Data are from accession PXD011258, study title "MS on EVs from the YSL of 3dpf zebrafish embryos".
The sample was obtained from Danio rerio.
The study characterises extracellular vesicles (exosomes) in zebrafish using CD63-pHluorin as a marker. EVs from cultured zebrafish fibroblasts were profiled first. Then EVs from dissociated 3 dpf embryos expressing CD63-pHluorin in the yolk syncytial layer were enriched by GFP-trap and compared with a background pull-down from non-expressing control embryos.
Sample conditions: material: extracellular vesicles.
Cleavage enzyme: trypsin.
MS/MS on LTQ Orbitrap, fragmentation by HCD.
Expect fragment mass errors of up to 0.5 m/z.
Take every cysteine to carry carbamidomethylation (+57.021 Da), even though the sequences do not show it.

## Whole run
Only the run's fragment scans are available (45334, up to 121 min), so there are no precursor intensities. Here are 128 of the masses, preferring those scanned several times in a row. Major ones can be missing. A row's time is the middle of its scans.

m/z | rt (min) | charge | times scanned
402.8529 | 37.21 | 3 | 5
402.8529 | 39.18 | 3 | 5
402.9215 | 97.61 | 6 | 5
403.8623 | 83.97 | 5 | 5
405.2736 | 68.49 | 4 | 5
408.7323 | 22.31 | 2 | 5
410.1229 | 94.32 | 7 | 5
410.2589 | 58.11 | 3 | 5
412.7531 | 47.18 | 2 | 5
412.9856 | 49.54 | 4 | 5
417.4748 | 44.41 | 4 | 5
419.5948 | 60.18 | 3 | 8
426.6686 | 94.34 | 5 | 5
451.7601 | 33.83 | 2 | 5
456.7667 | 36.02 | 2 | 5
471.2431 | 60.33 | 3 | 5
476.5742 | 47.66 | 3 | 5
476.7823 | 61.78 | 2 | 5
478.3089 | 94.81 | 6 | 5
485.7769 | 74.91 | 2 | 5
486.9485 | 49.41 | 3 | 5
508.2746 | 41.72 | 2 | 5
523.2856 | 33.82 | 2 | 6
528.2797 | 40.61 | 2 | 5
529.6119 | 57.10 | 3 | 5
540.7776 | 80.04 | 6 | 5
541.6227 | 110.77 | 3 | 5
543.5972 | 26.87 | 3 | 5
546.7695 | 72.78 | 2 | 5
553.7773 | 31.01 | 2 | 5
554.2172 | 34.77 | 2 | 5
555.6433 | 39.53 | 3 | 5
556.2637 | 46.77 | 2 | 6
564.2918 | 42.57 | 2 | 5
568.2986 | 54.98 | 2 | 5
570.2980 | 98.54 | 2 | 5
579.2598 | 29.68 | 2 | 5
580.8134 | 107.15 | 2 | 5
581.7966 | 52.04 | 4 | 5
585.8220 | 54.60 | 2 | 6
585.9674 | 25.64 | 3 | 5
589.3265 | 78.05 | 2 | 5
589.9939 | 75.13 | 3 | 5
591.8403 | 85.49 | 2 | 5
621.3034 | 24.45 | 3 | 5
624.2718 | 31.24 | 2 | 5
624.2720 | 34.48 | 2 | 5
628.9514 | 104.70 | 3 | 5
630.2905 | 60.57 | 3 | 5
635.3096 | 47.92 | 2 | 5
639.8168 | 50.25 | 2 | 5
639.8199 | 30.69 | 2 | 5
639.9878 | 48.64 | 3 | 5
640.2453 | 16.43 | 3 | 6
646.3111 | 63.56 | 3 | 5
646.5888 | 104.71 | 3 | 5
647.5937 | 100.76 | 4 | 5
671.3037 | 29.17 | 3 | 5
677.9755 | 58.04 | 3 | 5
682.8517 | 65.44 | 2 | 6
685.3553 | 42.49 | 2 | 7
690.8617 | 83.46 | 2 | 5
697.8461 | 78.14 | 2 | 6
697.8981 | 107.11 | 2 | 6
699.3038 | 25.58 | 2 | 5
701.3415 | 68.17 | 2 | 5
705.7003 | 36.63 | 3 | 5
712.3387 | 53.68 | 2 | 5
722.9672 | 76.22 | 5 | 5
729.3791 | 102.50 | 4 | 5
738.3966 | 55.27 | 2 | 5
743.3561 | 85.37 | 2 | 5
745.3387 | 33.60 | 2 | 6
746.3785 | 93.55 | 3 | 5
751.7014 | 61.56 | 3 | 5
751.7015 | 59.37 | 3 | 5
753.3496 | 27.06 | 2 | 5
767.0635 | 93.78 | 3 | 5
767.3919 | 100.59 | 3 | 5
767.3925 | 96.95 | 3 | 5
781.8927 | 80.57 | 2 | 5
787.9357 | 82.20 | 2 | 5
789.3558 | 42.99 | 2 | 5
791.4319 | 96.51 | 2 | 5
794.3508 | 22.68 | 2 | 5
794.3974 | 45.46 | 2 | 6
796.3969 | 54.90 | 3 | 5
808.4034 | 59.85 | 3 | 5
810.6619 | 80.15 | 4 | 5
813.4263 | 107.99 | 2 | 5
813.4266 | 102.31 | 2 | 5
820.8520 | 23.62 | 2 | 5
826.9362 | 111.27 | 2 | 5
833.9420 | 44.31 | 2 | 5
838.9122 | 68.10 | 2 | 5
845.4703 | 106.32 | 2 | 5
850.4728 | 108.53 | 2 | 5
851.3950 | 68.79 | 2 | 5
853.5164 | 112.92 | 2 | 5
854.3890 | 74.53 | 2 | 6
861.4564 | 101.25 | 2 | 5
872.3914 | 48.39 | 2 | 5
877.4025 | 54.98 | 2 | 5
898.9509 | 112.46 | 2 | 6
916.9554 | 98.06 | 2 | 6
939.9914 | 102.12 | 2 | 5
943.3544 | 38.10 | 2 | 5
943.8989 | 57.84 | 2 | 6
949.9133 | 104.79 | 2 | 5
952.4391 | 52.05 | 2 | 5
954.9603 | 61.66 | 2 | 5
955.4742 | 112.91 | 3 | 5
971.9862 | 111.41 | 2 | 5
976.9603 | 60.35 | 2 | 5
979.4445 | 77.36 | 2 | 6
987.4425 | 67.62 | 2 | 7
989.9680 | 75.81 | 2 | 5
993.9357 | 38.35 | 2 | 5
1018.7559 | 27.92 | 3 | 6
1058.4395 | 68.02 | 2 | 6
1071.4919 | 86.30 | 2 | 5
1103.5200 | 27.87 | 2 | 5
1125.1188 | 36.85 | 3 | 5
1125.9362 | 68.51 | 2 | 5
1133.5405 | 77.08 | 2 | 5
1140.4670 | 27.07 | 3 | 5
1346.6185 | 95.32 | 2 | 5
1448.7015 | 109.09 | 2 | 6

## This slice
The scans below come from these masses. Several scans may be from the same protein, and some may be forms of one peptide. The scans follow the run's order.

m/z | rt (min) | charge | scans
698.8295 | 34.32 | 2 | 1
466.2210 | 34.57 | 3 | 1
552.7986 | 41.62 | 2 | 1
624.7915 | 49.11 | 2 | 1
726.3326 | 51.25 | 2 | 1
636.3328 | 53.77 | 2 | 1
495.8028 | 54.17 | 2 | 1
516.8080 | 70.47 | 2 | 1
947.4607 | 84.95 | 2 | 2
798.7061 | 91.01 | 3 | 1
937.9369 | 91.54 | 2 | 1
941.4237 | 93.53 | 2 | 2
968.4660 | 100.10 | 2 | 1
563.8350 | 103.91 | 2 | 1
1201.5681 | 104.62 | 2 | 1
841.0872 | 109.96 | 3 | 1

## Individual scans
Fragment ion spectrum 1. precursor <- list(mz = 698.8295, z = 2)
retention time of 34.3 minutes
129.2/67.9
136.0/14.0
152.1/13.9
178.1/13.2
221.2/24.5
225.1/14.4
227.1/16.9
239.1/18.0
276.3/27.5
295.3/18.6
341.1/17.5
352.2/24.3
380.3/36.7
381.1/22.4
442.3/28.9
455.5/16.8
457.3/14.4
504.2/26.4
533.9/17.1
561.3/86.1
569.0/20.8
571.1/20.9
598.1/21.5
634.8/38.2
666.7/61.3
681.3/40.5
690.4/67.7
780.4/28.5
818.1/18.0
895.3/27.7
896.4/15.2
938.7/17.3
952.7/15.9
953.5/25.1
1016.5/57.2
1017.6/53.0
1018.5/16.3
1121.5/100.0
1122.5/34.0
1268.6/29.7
Peptide matches:
* KFPEDGSSPYGGR (prob. 90%)
Protein: Fructose-1,6-bisphosphatase 1 (fbp1b, Q7T337)
Assignments: 1121.5 = y11 | 561.3 = y11^2 | 634.8 = y12^2 | 1122.5 = y11 M+1 | 1268.6 = y12 | 780.4 = y8 | 895.3 = y9 | 276.3 = b2 | 896.4 = y9 M+1 | 136.0 = imm Y

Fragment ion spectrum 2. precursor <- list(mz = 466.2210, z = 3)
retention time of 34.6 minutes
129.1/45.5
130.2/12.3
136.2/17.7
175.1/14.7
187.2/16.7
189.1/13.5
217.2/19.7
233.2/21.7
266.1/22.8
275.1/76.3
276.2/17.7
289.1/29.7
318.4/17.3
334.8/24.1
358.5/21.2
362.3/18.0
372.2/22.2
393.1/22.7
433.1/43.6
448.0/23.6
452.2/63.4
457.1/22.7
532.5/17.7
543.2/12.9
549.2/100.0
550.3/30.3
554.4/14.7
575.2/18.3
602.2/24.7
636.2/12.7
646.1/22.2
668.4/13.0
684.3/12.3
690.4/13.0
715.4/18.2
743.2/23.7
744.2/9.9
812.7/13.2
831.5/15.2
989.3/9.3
Peptide matches:
* KFPEDGSSPYGGR (prob. 99%)
Protein: Fructose-1,6-bisphosphatase 1 (fbp1b, Q7T337)
Assignments: 549.2 = y5 | 275.1 = y5^2 | 452.2 = y4 | 550.3 = y5 M+1 | 289.1 = y3 | 372.2 = b7-18^2 | 362.3 = y7^2 | 136.2 = imm Y | 187.2 = b3^2 | 175.1 = y1 | 636.2 = y6

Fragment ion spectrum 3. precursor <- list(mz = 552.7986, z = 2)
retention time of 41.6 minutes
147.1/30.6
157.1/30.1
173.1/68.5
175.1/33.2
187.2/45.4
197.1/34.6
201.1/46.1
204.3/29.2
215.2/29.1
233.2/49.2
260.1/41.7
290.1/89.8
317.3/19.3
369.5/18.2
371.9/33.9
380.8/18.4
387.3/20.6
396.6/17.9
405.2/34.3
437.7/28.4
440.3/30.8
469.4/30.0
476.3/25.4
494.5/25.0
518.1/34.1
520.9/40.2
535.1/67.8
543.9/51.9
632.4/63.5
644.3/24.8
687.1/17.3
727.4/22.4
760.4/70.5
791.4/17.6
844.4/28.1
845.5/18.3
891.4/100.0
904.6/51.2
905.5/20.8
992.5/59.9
Peptide matches:
* AESSSVNLIGK (prob. 99%)
Protein: Vesicle-fusing ATPase (nsfb, Q4U0S6)
Assignments: 173.1 = a2 | 543.9 = precursor-18^2 | 904.6 = y9 | 201.1 = b2 | 260.1 = a3 | 147.1 = y1 | 204.3 = y2 | 905.5 = y9 M+1 | 317.3 = y3

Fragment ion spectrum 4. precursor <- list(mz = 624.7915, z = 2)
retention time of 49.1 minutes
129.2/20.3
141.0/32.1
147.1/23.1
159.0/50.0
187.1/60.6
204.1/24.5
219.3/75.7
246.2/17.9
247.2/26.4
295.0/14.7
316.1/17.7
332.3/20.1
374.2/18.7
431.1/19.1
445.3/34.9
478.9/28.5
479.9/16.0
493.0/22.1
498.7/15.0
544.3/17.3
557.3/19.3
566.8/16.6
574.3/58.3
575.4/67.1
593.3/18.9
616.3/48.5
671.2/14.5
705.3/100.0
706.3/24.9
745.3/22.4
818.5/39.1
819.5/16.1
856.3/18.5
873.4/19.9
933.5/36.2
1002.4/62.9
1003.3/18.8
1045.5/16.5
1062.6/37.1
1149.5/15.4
Peptide matches:
* GEEDLMEAQVK (prob. 99%)
Protein: T-complex protein 1 subunit theta isoform X1 (cct8, A0ACD6B7F7)
Assignments: 705.3 = y6 | 187.1 = b2 | 574.3 = y5 | 159.0 = a2 | 818.5 = y7 | 1062.6 = y9 | 933.5 = y8 | 445.3 = y4 | 706.3 = y6 M+1 | 147.1 = y1 | 557.3 = y5-17 | 431.1 = b4 | 374.2 = y3 | 246.2 = y2 | 316.1 = b3 | 544.3 = b5 | 1045.5 = y9-17 | 819.5 = y7 M+1

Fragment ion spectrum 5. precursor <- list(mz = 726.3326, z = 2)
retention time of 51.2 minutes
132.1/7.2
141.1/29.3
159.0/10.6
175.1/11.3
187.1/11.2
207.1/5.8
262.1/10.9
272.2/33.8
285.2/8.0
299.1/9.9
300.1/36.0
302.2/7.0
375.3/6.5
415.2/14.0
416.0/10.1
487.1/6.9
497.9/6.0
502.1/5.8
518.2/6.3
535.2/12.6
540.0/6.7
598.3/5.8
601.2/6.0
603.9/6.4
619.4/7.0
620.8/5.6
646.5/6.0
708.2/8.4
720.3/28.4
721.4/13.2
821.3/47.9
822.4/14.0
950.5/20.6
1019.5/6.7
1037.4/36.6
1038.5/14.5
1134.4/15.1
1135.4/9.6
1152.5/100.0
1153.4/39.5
Peptide matches:
* LWDSETGQCISR (prob. 99%)
Protein: Pre-mRNA-processing factor 17 (cdc40, Q5I0F8)
Assignments: 1152.5 = y10 | 821.3 = y7 | 1153.4 = y10 M+1 | 1037.4 = y9 | 300.1 = b2 | 272.2 = a2 | 720.3 = y6 | 950.5 = y8 | 1134.4 = y10-18 | 1038.5 = y9 M+1 | 822.4 = y7 M+1 | 415.2 = b3 | 721.4 = y6 M+1 | 535.2 = y4 | 175.1 = y1 | 262.1 = y2 | 159.0 = imm W | 1019.5 = y9-18 | 375.3 = y3 | 518.2 = y4-17 | 502.1 = b4

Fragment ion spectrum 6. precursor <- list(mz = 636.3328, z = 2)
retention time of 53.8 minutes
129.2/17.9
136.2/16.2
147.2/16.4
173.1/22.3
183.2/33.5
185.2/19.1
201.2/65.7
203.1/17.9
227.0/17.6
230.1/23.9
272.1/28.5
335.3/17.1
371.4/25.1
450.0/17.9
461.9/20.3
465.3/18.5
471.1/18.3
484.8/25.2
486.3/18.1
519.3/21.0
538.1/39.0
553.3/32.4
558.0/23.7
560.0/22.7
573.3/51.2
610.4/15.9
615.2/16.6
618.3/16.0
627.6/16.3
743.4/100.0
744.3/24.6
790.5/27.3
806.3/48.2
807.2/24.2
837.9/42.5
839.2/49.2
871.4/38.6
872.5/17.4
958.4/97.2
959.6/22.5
Peptide matches:
* EALSQGISDVPR (prob. 99%)
Protein: Canalicular multispecific organic anion transporter 1 (abcc2, F1DB26)
Assignments: 743.4 = y7 | 958.4 = y9 | 201.2 = b2 | 573.3 = y5 | 871.4 = y8 | 272.1 = y2 | 744.3 = y7 M+1 | 959.6 = y9 M+1 | 173.1 = a2 | 486.3 = y4 | 872.5 = y8 M+1 | 627.6 = precursor-18^2

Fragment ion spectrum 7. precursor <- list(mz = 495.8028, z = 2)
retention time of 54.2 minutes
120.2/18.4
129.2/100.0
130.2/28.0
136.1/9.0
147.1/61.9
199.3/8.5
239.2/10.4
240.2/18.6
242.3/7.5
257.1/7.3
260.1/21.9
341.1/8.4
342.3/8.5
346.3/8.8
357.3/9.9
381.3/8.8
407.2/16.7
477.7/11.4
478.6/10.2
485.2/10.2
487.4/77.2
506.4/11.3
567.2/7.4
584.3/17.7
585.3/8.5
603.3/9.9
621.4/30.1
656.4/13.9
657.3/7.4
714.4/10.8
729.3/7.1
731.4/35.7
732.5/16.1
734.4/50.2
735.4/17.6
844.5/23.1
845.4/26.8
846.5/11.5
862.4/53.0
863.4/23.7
Peptide matches:
* KQLDVFIK (prob. 99%)
Protein: Betaine--homocysteine S-methyltransferase 1 (bhmt, Q32LQ4)
Assignments: 147.1 = y1 | 862.4 = y7 | 734.4 = y6 | 731.4 = b6 | 621.4 = y5 | 845.4 = y7-17 | 863.4 = y7 M+1 | 844.5 = b7 | 260.1 = y2 | 240.2 = b2-17 | 120.2 = imm F | 584.3 = b5 | 735.4 = y6 M+1 | 407.2 = y3 | 732.5 = b6 M+1 | 846.5 = y7-17 M+1 | 506.4 = y4 | 714.4 = b6-17 | 239.2 = b2-18 | 485.2 = b4 | 603.3 = y5-18 | 585.3 = b5 M+1 | 342.3 = a3 | 242.3 = y2-18 | 567.2 = b5-17 | 257.1 = b2

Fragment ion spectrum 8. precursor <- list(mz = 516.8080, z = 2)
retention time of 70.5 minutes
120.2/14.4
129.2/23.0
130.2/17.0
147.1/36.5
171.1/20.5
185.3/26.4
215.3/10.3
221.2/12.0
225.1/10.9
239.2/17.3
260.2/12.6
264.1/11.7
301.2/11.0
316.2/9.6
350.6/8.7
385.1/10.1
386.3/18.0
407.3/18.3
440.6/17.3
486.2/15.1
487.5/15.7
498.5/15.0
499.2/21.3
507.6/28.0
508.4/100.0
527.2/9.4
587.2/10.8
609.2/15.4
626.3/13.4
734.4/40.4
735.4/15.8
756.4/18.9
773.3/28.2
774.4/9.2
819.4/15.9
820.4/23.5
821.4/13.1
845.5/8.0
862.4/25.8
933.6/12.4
Relative to scan 7, the neutral mass is about 42.01 Da heavier. The peaks in common include scan 7's y1, y2, y3, y6 and y7. Moved by the same mass: scan 7's b4 to 527.2, b5 to 626.3, b6 to 773.3.
Peptide matches:
* (+42.01)-KQLDVFIK (prob. 90%)
Protein: Betaine--homocysteine S-methyltransferase 1 (bhmt, Q32LQ4)
Assignments: 734.4 = y6 | 147.1 = y1 | 773.3 = b6 | 862.4 = y7 | 129.2 = y1-18 | 171.1 = b1 | 756.4 = b6-17 | 407.3 = y3 | 735.4 = y6 M+1 | 609.2 = b5-17 | 626.3 = b5 | 260.2 = y2 | 527.2 = b4 | 774.4 = b6 M+1

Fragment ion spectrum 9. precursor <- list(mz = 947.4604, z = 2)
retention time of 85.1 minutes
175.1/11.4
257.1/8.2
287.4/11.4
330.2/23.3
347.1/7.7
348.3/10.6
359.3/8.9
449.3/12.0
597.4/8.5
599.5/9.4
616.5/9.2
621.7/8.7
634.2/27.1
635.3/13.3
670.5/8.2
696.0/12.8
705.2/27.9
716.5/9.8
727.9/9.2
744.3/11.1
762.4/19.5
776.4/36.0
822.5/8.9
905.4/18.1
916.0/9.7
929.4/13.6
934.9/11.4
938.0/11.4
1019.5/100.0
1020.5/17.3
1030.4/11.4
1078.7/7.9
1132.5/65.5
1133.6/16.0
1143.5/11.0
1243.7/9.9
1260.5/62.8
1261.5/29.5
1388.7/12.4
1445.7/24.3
Peptide matches:
* LSFTGQQINEAACDLAR (prob. 99%)
Protein: Betaine--homocysteine S-methyltransferase 1 (bhmt, Q32LQ4)
Assignments: 1019.5 = y9 | 1132.5 = y10 | 1260.5 = y11 | 776.4 = y7 | 1261.5 = y11 M+1 | 705.2 = y6 | 634.2 = y5 or b6 | 1445.7 = y13 | 330.2 = b3-18 | 762.4 = b7 | 905.4 = y8 | 1020.5 = y9 M+1 | 1133.6 = y10 M+1 | 1388.7 = y12 | 449.3 = b4 | 175.1 = y1 | 744.3 = b7-18 | 348.3 = b3 | 359.3 = y3

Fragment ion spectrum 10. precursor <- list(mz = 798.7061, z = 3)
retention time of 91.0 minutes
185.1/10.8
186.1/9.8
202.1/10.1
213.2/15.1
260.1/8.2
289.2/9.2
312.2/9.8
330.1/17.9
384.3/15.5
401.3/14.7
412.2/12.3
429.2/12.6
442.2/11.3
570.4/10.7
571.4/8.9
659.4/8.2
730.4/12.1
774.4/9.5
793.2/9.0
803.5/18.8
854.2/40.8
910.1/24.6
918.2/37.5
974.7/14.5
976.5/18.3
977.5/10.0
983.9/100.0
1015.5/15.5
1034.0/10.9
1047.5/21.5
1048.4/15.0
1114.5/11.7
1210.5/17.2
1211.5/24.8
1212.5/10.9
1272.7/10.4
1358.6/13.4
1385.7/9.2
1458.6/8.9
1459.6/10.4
Peptide matches:
* AGSNVMQTFTFYASDDKLENR (prob. 99%)
Protein: Betaine--homocysteine S-methyltransferase 1 (bhmt, Q32LQ4)
Assignments: 983.9 = y16^2 | 854.2 = y14^2 | 918.2 = y15^2 | 1047.5 = y9 | 803.5 = y13^2 | 976.5 = y8 | 330.1 = b4 | 1210.5 = y10 | 1048.4 = y9 M+1 | 429.2 = b5 | 412.2 = b5-17 | 977.5 = y8 M+1 | 312.2 = b4-18 | 774.4 = y6 | 289.2 = y2 | 1458.6 = y12 | 659.4 = y5

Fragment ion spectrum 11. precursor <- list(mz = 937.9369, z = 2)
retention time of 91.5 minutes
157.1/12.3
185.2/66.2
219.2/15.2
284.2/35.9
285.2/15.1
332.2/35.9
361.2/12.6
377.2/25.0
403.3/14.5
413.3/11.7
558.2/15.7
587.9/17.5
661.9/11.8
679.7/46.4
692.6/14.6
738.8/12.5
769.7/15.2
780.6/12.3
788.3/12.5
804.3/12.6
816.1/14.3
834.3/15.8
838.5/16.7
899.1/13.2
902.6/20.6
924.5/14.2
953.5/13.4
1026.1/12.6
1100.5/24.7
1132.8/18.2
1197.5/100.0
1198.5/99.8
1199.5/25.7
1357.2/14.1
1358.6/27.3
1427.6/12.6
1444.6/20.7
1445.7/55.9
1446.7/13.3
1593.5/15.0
Peptide matches:
* IAVFSCPFDCTVTETK (prob. 99%)
Protein: T-complex protein 1 subunit theta isoform X1 (cct8, A0ACD6B7F7)
Assignments: 1197.5 = y10 or b10 | 185.2 = b2 | 679.7 = y11^2 | 284.2 = b3 | 377.2 = y3 | 1100.5 = y9 | 1444.6 = y12 | 838.5 = y7 | 403.3 = a4 | 953.5 = y8 | 1427.6 = y12-17 | 157.1 = a2 | 413.3 = b4-18

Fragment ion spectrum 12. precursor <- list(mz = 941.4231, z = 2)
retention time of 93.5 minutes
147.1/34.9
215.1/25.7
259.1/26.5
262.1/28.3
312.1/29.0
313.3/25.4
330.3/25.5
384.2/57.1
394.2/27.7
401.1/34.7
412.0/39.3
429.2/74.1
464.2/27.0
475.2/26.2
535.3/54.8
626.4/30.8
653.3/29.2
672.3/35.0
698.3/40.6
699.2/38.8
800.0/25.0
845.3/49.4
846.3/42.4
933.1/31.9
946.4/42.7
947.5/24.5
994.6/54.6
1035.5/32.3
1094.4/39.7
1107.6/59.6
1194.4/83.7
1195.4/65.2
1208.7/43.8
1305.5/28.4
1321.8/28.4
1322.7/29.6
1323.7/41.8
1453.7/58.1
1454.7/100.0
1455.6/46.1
Compared with scan 10, this peptide measures about 512.26 Da lighter. Recurring here: that scan's b4 and b5. Shifted by that mass: scan 10's y5 to 147.1 (y1 here), y6 to 262.1 (y2 here), y8 to 464.2 (y4 here), y9 to 535.3 (y5 here), y10 to 698.3 (y6 here).
Peptide matches:
* AGSNVMQTFTFYASDDK (prob. 99%)
Protein: Betaine--homocysteine S-methyltransferase 1 (bhmt, Q32LQ4)
Assignments: 1194.4 = y10 | 429.2 = b5 | 1195.4 = y10 M+1 | 1453.7 = y12 | 535.3 = y5 | 845.3 = y7 | 946.4 = y8 | 698.3 = y6 | 147.1 = y1 | 1322.7 = y11 | 312.1 = b4-18 | 1305.5 = y11-17 | 262.1 = y2 | 464.2 = y4 | 330.3 = b4 | 947.5 = y8 M+1

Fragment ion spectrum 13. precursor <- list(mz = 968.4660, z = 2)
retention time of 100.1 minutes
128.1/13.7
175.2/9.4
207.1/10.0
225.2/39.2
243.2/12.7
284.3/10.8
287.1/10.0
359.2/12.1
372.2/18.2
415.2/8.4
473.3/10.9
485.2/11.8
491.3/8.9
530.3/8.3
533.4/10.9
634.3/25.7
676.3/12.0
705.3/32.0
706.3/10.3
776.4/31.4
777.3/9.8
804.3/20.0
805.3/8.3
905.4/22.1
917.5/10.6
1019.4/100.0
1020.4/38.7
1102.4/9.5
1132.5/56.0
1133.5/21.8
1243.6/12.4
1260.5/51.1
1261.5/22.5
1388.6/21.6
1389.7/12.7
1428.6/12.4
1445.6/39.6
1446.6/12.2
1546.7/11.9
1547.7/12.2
Against scan 9, this peptide measures about 42.01 Da heavier. Shared peaks include scan 9's y6, y7, y8, y9, y10, y11, y12 and y13. Shifted by that mass: scan 9's b4 to 491.3, b7 to 804.3.
Peptide matches:
* (+42.01)-LSFTGQQINEAACDLAR (prob. 80%)
Protein: Betaine--homocysteine S-methyltransferase 1 (bhmt, Q32LQ4), if the peptide is right
Assignments: 1019.4 = y9 | 1132.5 = y10 | 1260.5 = y11 | 1445.6 = y13 | 225.2 = b2-18 | 1020.4 = y9 M+1 | 705.3 = y6 | 776.4 = y7 | 634.3 = y5 | 1261.5 = y11 M+1 | 905.4 = y8 | 1133.5 = y10 M+1 | 1388.6 = y12 | 804.3 = b7 | 372.2 = b3-18 | 128.1 = a1 | 1389.7 = y12 M+1 | 243.2 = b2 | 1428.6 = y13-17 | 1243.6 = y11-17 | 1446.6 = y13 M+1 | 1547.7 = y14 M+1 | 359.2 = y3 | 676.3 = b6 | 1546.7 = y14 | 473.3 = b4-18 | 917.5 = b8 | 706.3 = y6 M+1 | 777.3 = y7 M+1 | 175.2 = y1 | 491.3 = b4 | 530.3 = b5-18 | 805.3 = b7 M+1

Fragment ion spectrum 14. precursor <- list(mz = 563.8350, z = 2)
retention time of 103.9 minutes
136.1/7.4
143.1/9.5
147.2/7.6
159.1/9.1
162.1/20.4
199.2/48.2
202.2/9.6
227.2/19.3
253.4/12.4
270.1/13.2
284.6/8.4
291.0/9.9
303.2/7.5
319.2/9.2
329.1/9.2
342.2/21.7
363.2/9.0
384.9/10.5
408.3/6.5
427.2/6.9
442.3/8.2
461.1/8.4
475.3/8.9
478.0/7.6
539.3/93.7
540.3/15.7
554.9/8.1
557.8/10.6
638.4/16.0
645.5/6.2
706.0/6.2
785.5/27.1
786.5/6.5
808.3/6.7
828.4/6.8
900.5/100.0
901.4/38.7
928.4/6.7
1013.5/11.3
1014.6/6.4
Peptide matches:
* LLDFVPIGPR (prob. 99%)
Protein: Vesicle-fusing ATPase (nsfb, Q4U0S6)
Assignments: 900.5 = y8 | 539.3 = y5 | 199.2 = a2 | 901.4 = y8 M+1 | 785.5 = y7 | 342.2 = b3 | 227.2 = b2 | 638.4 = y6 | 540.3 = y5 M+1 | 270.1 = y5^2 | 1013.5 = y9 | 329.1 = y3 | 442.3 = y4 | 554.9 = precursor-18^2 | 786.5 = y7 M+1 | 1014.6 = y9 M+1

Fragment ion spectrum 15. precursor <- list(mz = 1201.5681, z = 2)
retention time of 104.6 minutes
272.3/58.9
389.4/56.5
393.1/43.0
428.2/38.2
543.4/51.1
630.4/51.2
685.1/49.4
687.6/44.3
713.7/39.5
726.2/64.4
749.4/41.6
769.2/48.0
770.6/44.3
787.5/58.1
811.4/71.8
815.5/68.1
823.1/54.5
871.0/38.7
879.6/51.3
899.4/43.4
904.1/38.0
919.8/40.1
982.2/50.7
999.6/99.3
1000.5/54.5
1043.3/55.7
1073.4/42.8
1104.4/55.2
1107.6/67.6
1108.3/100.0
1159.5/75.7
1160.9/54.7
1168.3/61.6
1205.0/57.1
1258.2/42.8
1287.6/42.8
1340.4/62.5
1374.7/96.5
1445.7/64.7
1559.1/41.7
Peptide matches:
* GMPCGIDLLASQCPSPPSYVPR (prob. 90%)
Protein: UDP-glucuronosyltransferase (ugt1b1, D3XD60)
Assignments: 999.6 = y9 | 1374.7 = y12 | 1159.5 = y10 | 815.5 = y7 | 1107.6 = y20^2 | 1445.7 = y13 | 272.3 = y2 | 1000.5 = y9 M+1 | 1287.6 = y11 | 428.2 = b4-18

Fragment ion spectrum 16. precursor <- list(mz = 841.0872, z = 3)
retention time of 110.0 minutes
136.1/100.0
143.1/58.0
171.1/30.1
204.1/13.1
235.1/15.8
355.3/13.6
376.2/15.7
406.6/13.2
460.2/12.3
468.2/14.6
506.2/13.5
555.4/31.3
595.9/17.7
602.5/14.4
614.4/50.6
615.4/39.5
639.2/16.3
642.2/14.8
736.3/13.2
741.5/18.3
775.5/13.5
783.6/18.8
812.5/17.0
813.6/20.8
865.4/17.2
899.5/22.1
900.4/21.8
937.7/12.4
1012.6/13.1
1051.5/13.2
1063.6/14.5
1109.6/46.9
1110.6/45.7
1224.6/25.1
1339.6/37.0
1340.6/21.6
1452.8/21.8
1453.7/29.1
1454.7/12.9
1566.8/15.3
Peptide matches:
* AVYSSADVYLLDDPLSAVDSHVGK (prob. 99%)
Protein: Canalicular multispecific organic anion transporter 1 (abcc2, F1DB26)
Assignments: 136.1 = imm Y | 143.1 = a2 | 1109.6 = y11 | 1339.6 = y13 | 555.4 = y11^2 | 171.1 = b2 | 1224.6 = y12 | 899.5 = y9 | 1452.8 = y14 | 1340.6 = y13 M+1 | 783.6 = y15^2 | 741.5 = y7 | 865.4 = y16^2 | 812.5 = y8 | 642.2 = y6 | 775.5 = b8-18 | 1012.6 = y10 | 204.1 = y2

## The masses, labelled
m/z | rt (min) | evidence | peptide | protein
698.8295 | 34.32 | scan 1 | KFPEDGSSPYGGR | fbp1b
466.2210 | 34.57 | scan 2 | KFPEDGSSPYGGR | fbp1b
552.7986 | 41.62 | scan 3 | AESSSVNLIGK | nsfb
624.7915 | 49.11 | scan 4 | GEEDLMEAQVK | cct8
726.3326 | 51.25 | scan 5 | LWDSETGQCISR | cdc40
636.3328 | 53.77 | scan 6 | EALSQGISDVPR | abcc2
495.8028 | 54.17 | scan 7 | KQLDVFIK | bhmt
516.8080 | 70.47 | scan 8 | (+42.01)-KQLDVFIK | bhmt
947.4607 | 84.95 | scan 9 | LSFTGQQINEAACDLAR | bhmt
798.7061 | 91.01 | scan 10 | AGSNVMQTFTFYASDDKLENR | bhmt
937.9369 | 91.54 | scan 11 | IAVFSCPFDCTVTETK | cct8
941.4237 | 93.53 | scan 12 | AGSNVMQTFTFYASDDK | bhmt
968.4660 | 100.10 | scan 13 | (+42.01)-LSFTGQQINEAACDLAR (uncertain) | bhmt, if the peptide is right
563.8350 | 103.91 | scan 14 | LLDFVPIGPR | nsfb
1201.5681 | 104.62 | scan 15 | GMPCGIDLLASQCPSPPSYVPR | ugt1b1
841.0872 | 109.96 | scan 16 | AVYSSADVYLLDDPLSAVDSHVGK | abcc2

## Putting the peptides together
- Scans 3 and 14: 2 peptides of Vesicle-fusing ATPase (nsfb, Q4U0S6). These scans cover residues 188-198 and 608-617 of its 747 residues.
- Scans 4 and 11: 2 peptides of T-complex protein 1 subunit theta isoform X1 (cct8, A0ACD6B7F7). These scans cover residues 239-254 and 271-281 of its 558 residues.
- Scans 6 and 16: 2 peptides of Canalicular multispecific organic anion transporter 1 (abcc2, F1DB26). These scans cover residues 162-173 and 793-816 of its 1567 residues.
- Scans 7, 8, 9, 10 and 12: 4 peptides of Betaine--homocysteine S-methyltransferase 1 (bhmt, Q32LQ4). These scans cover residues 63-83, 87-103 and 138-145 of its 400 residues. Scan 13 may belong here too.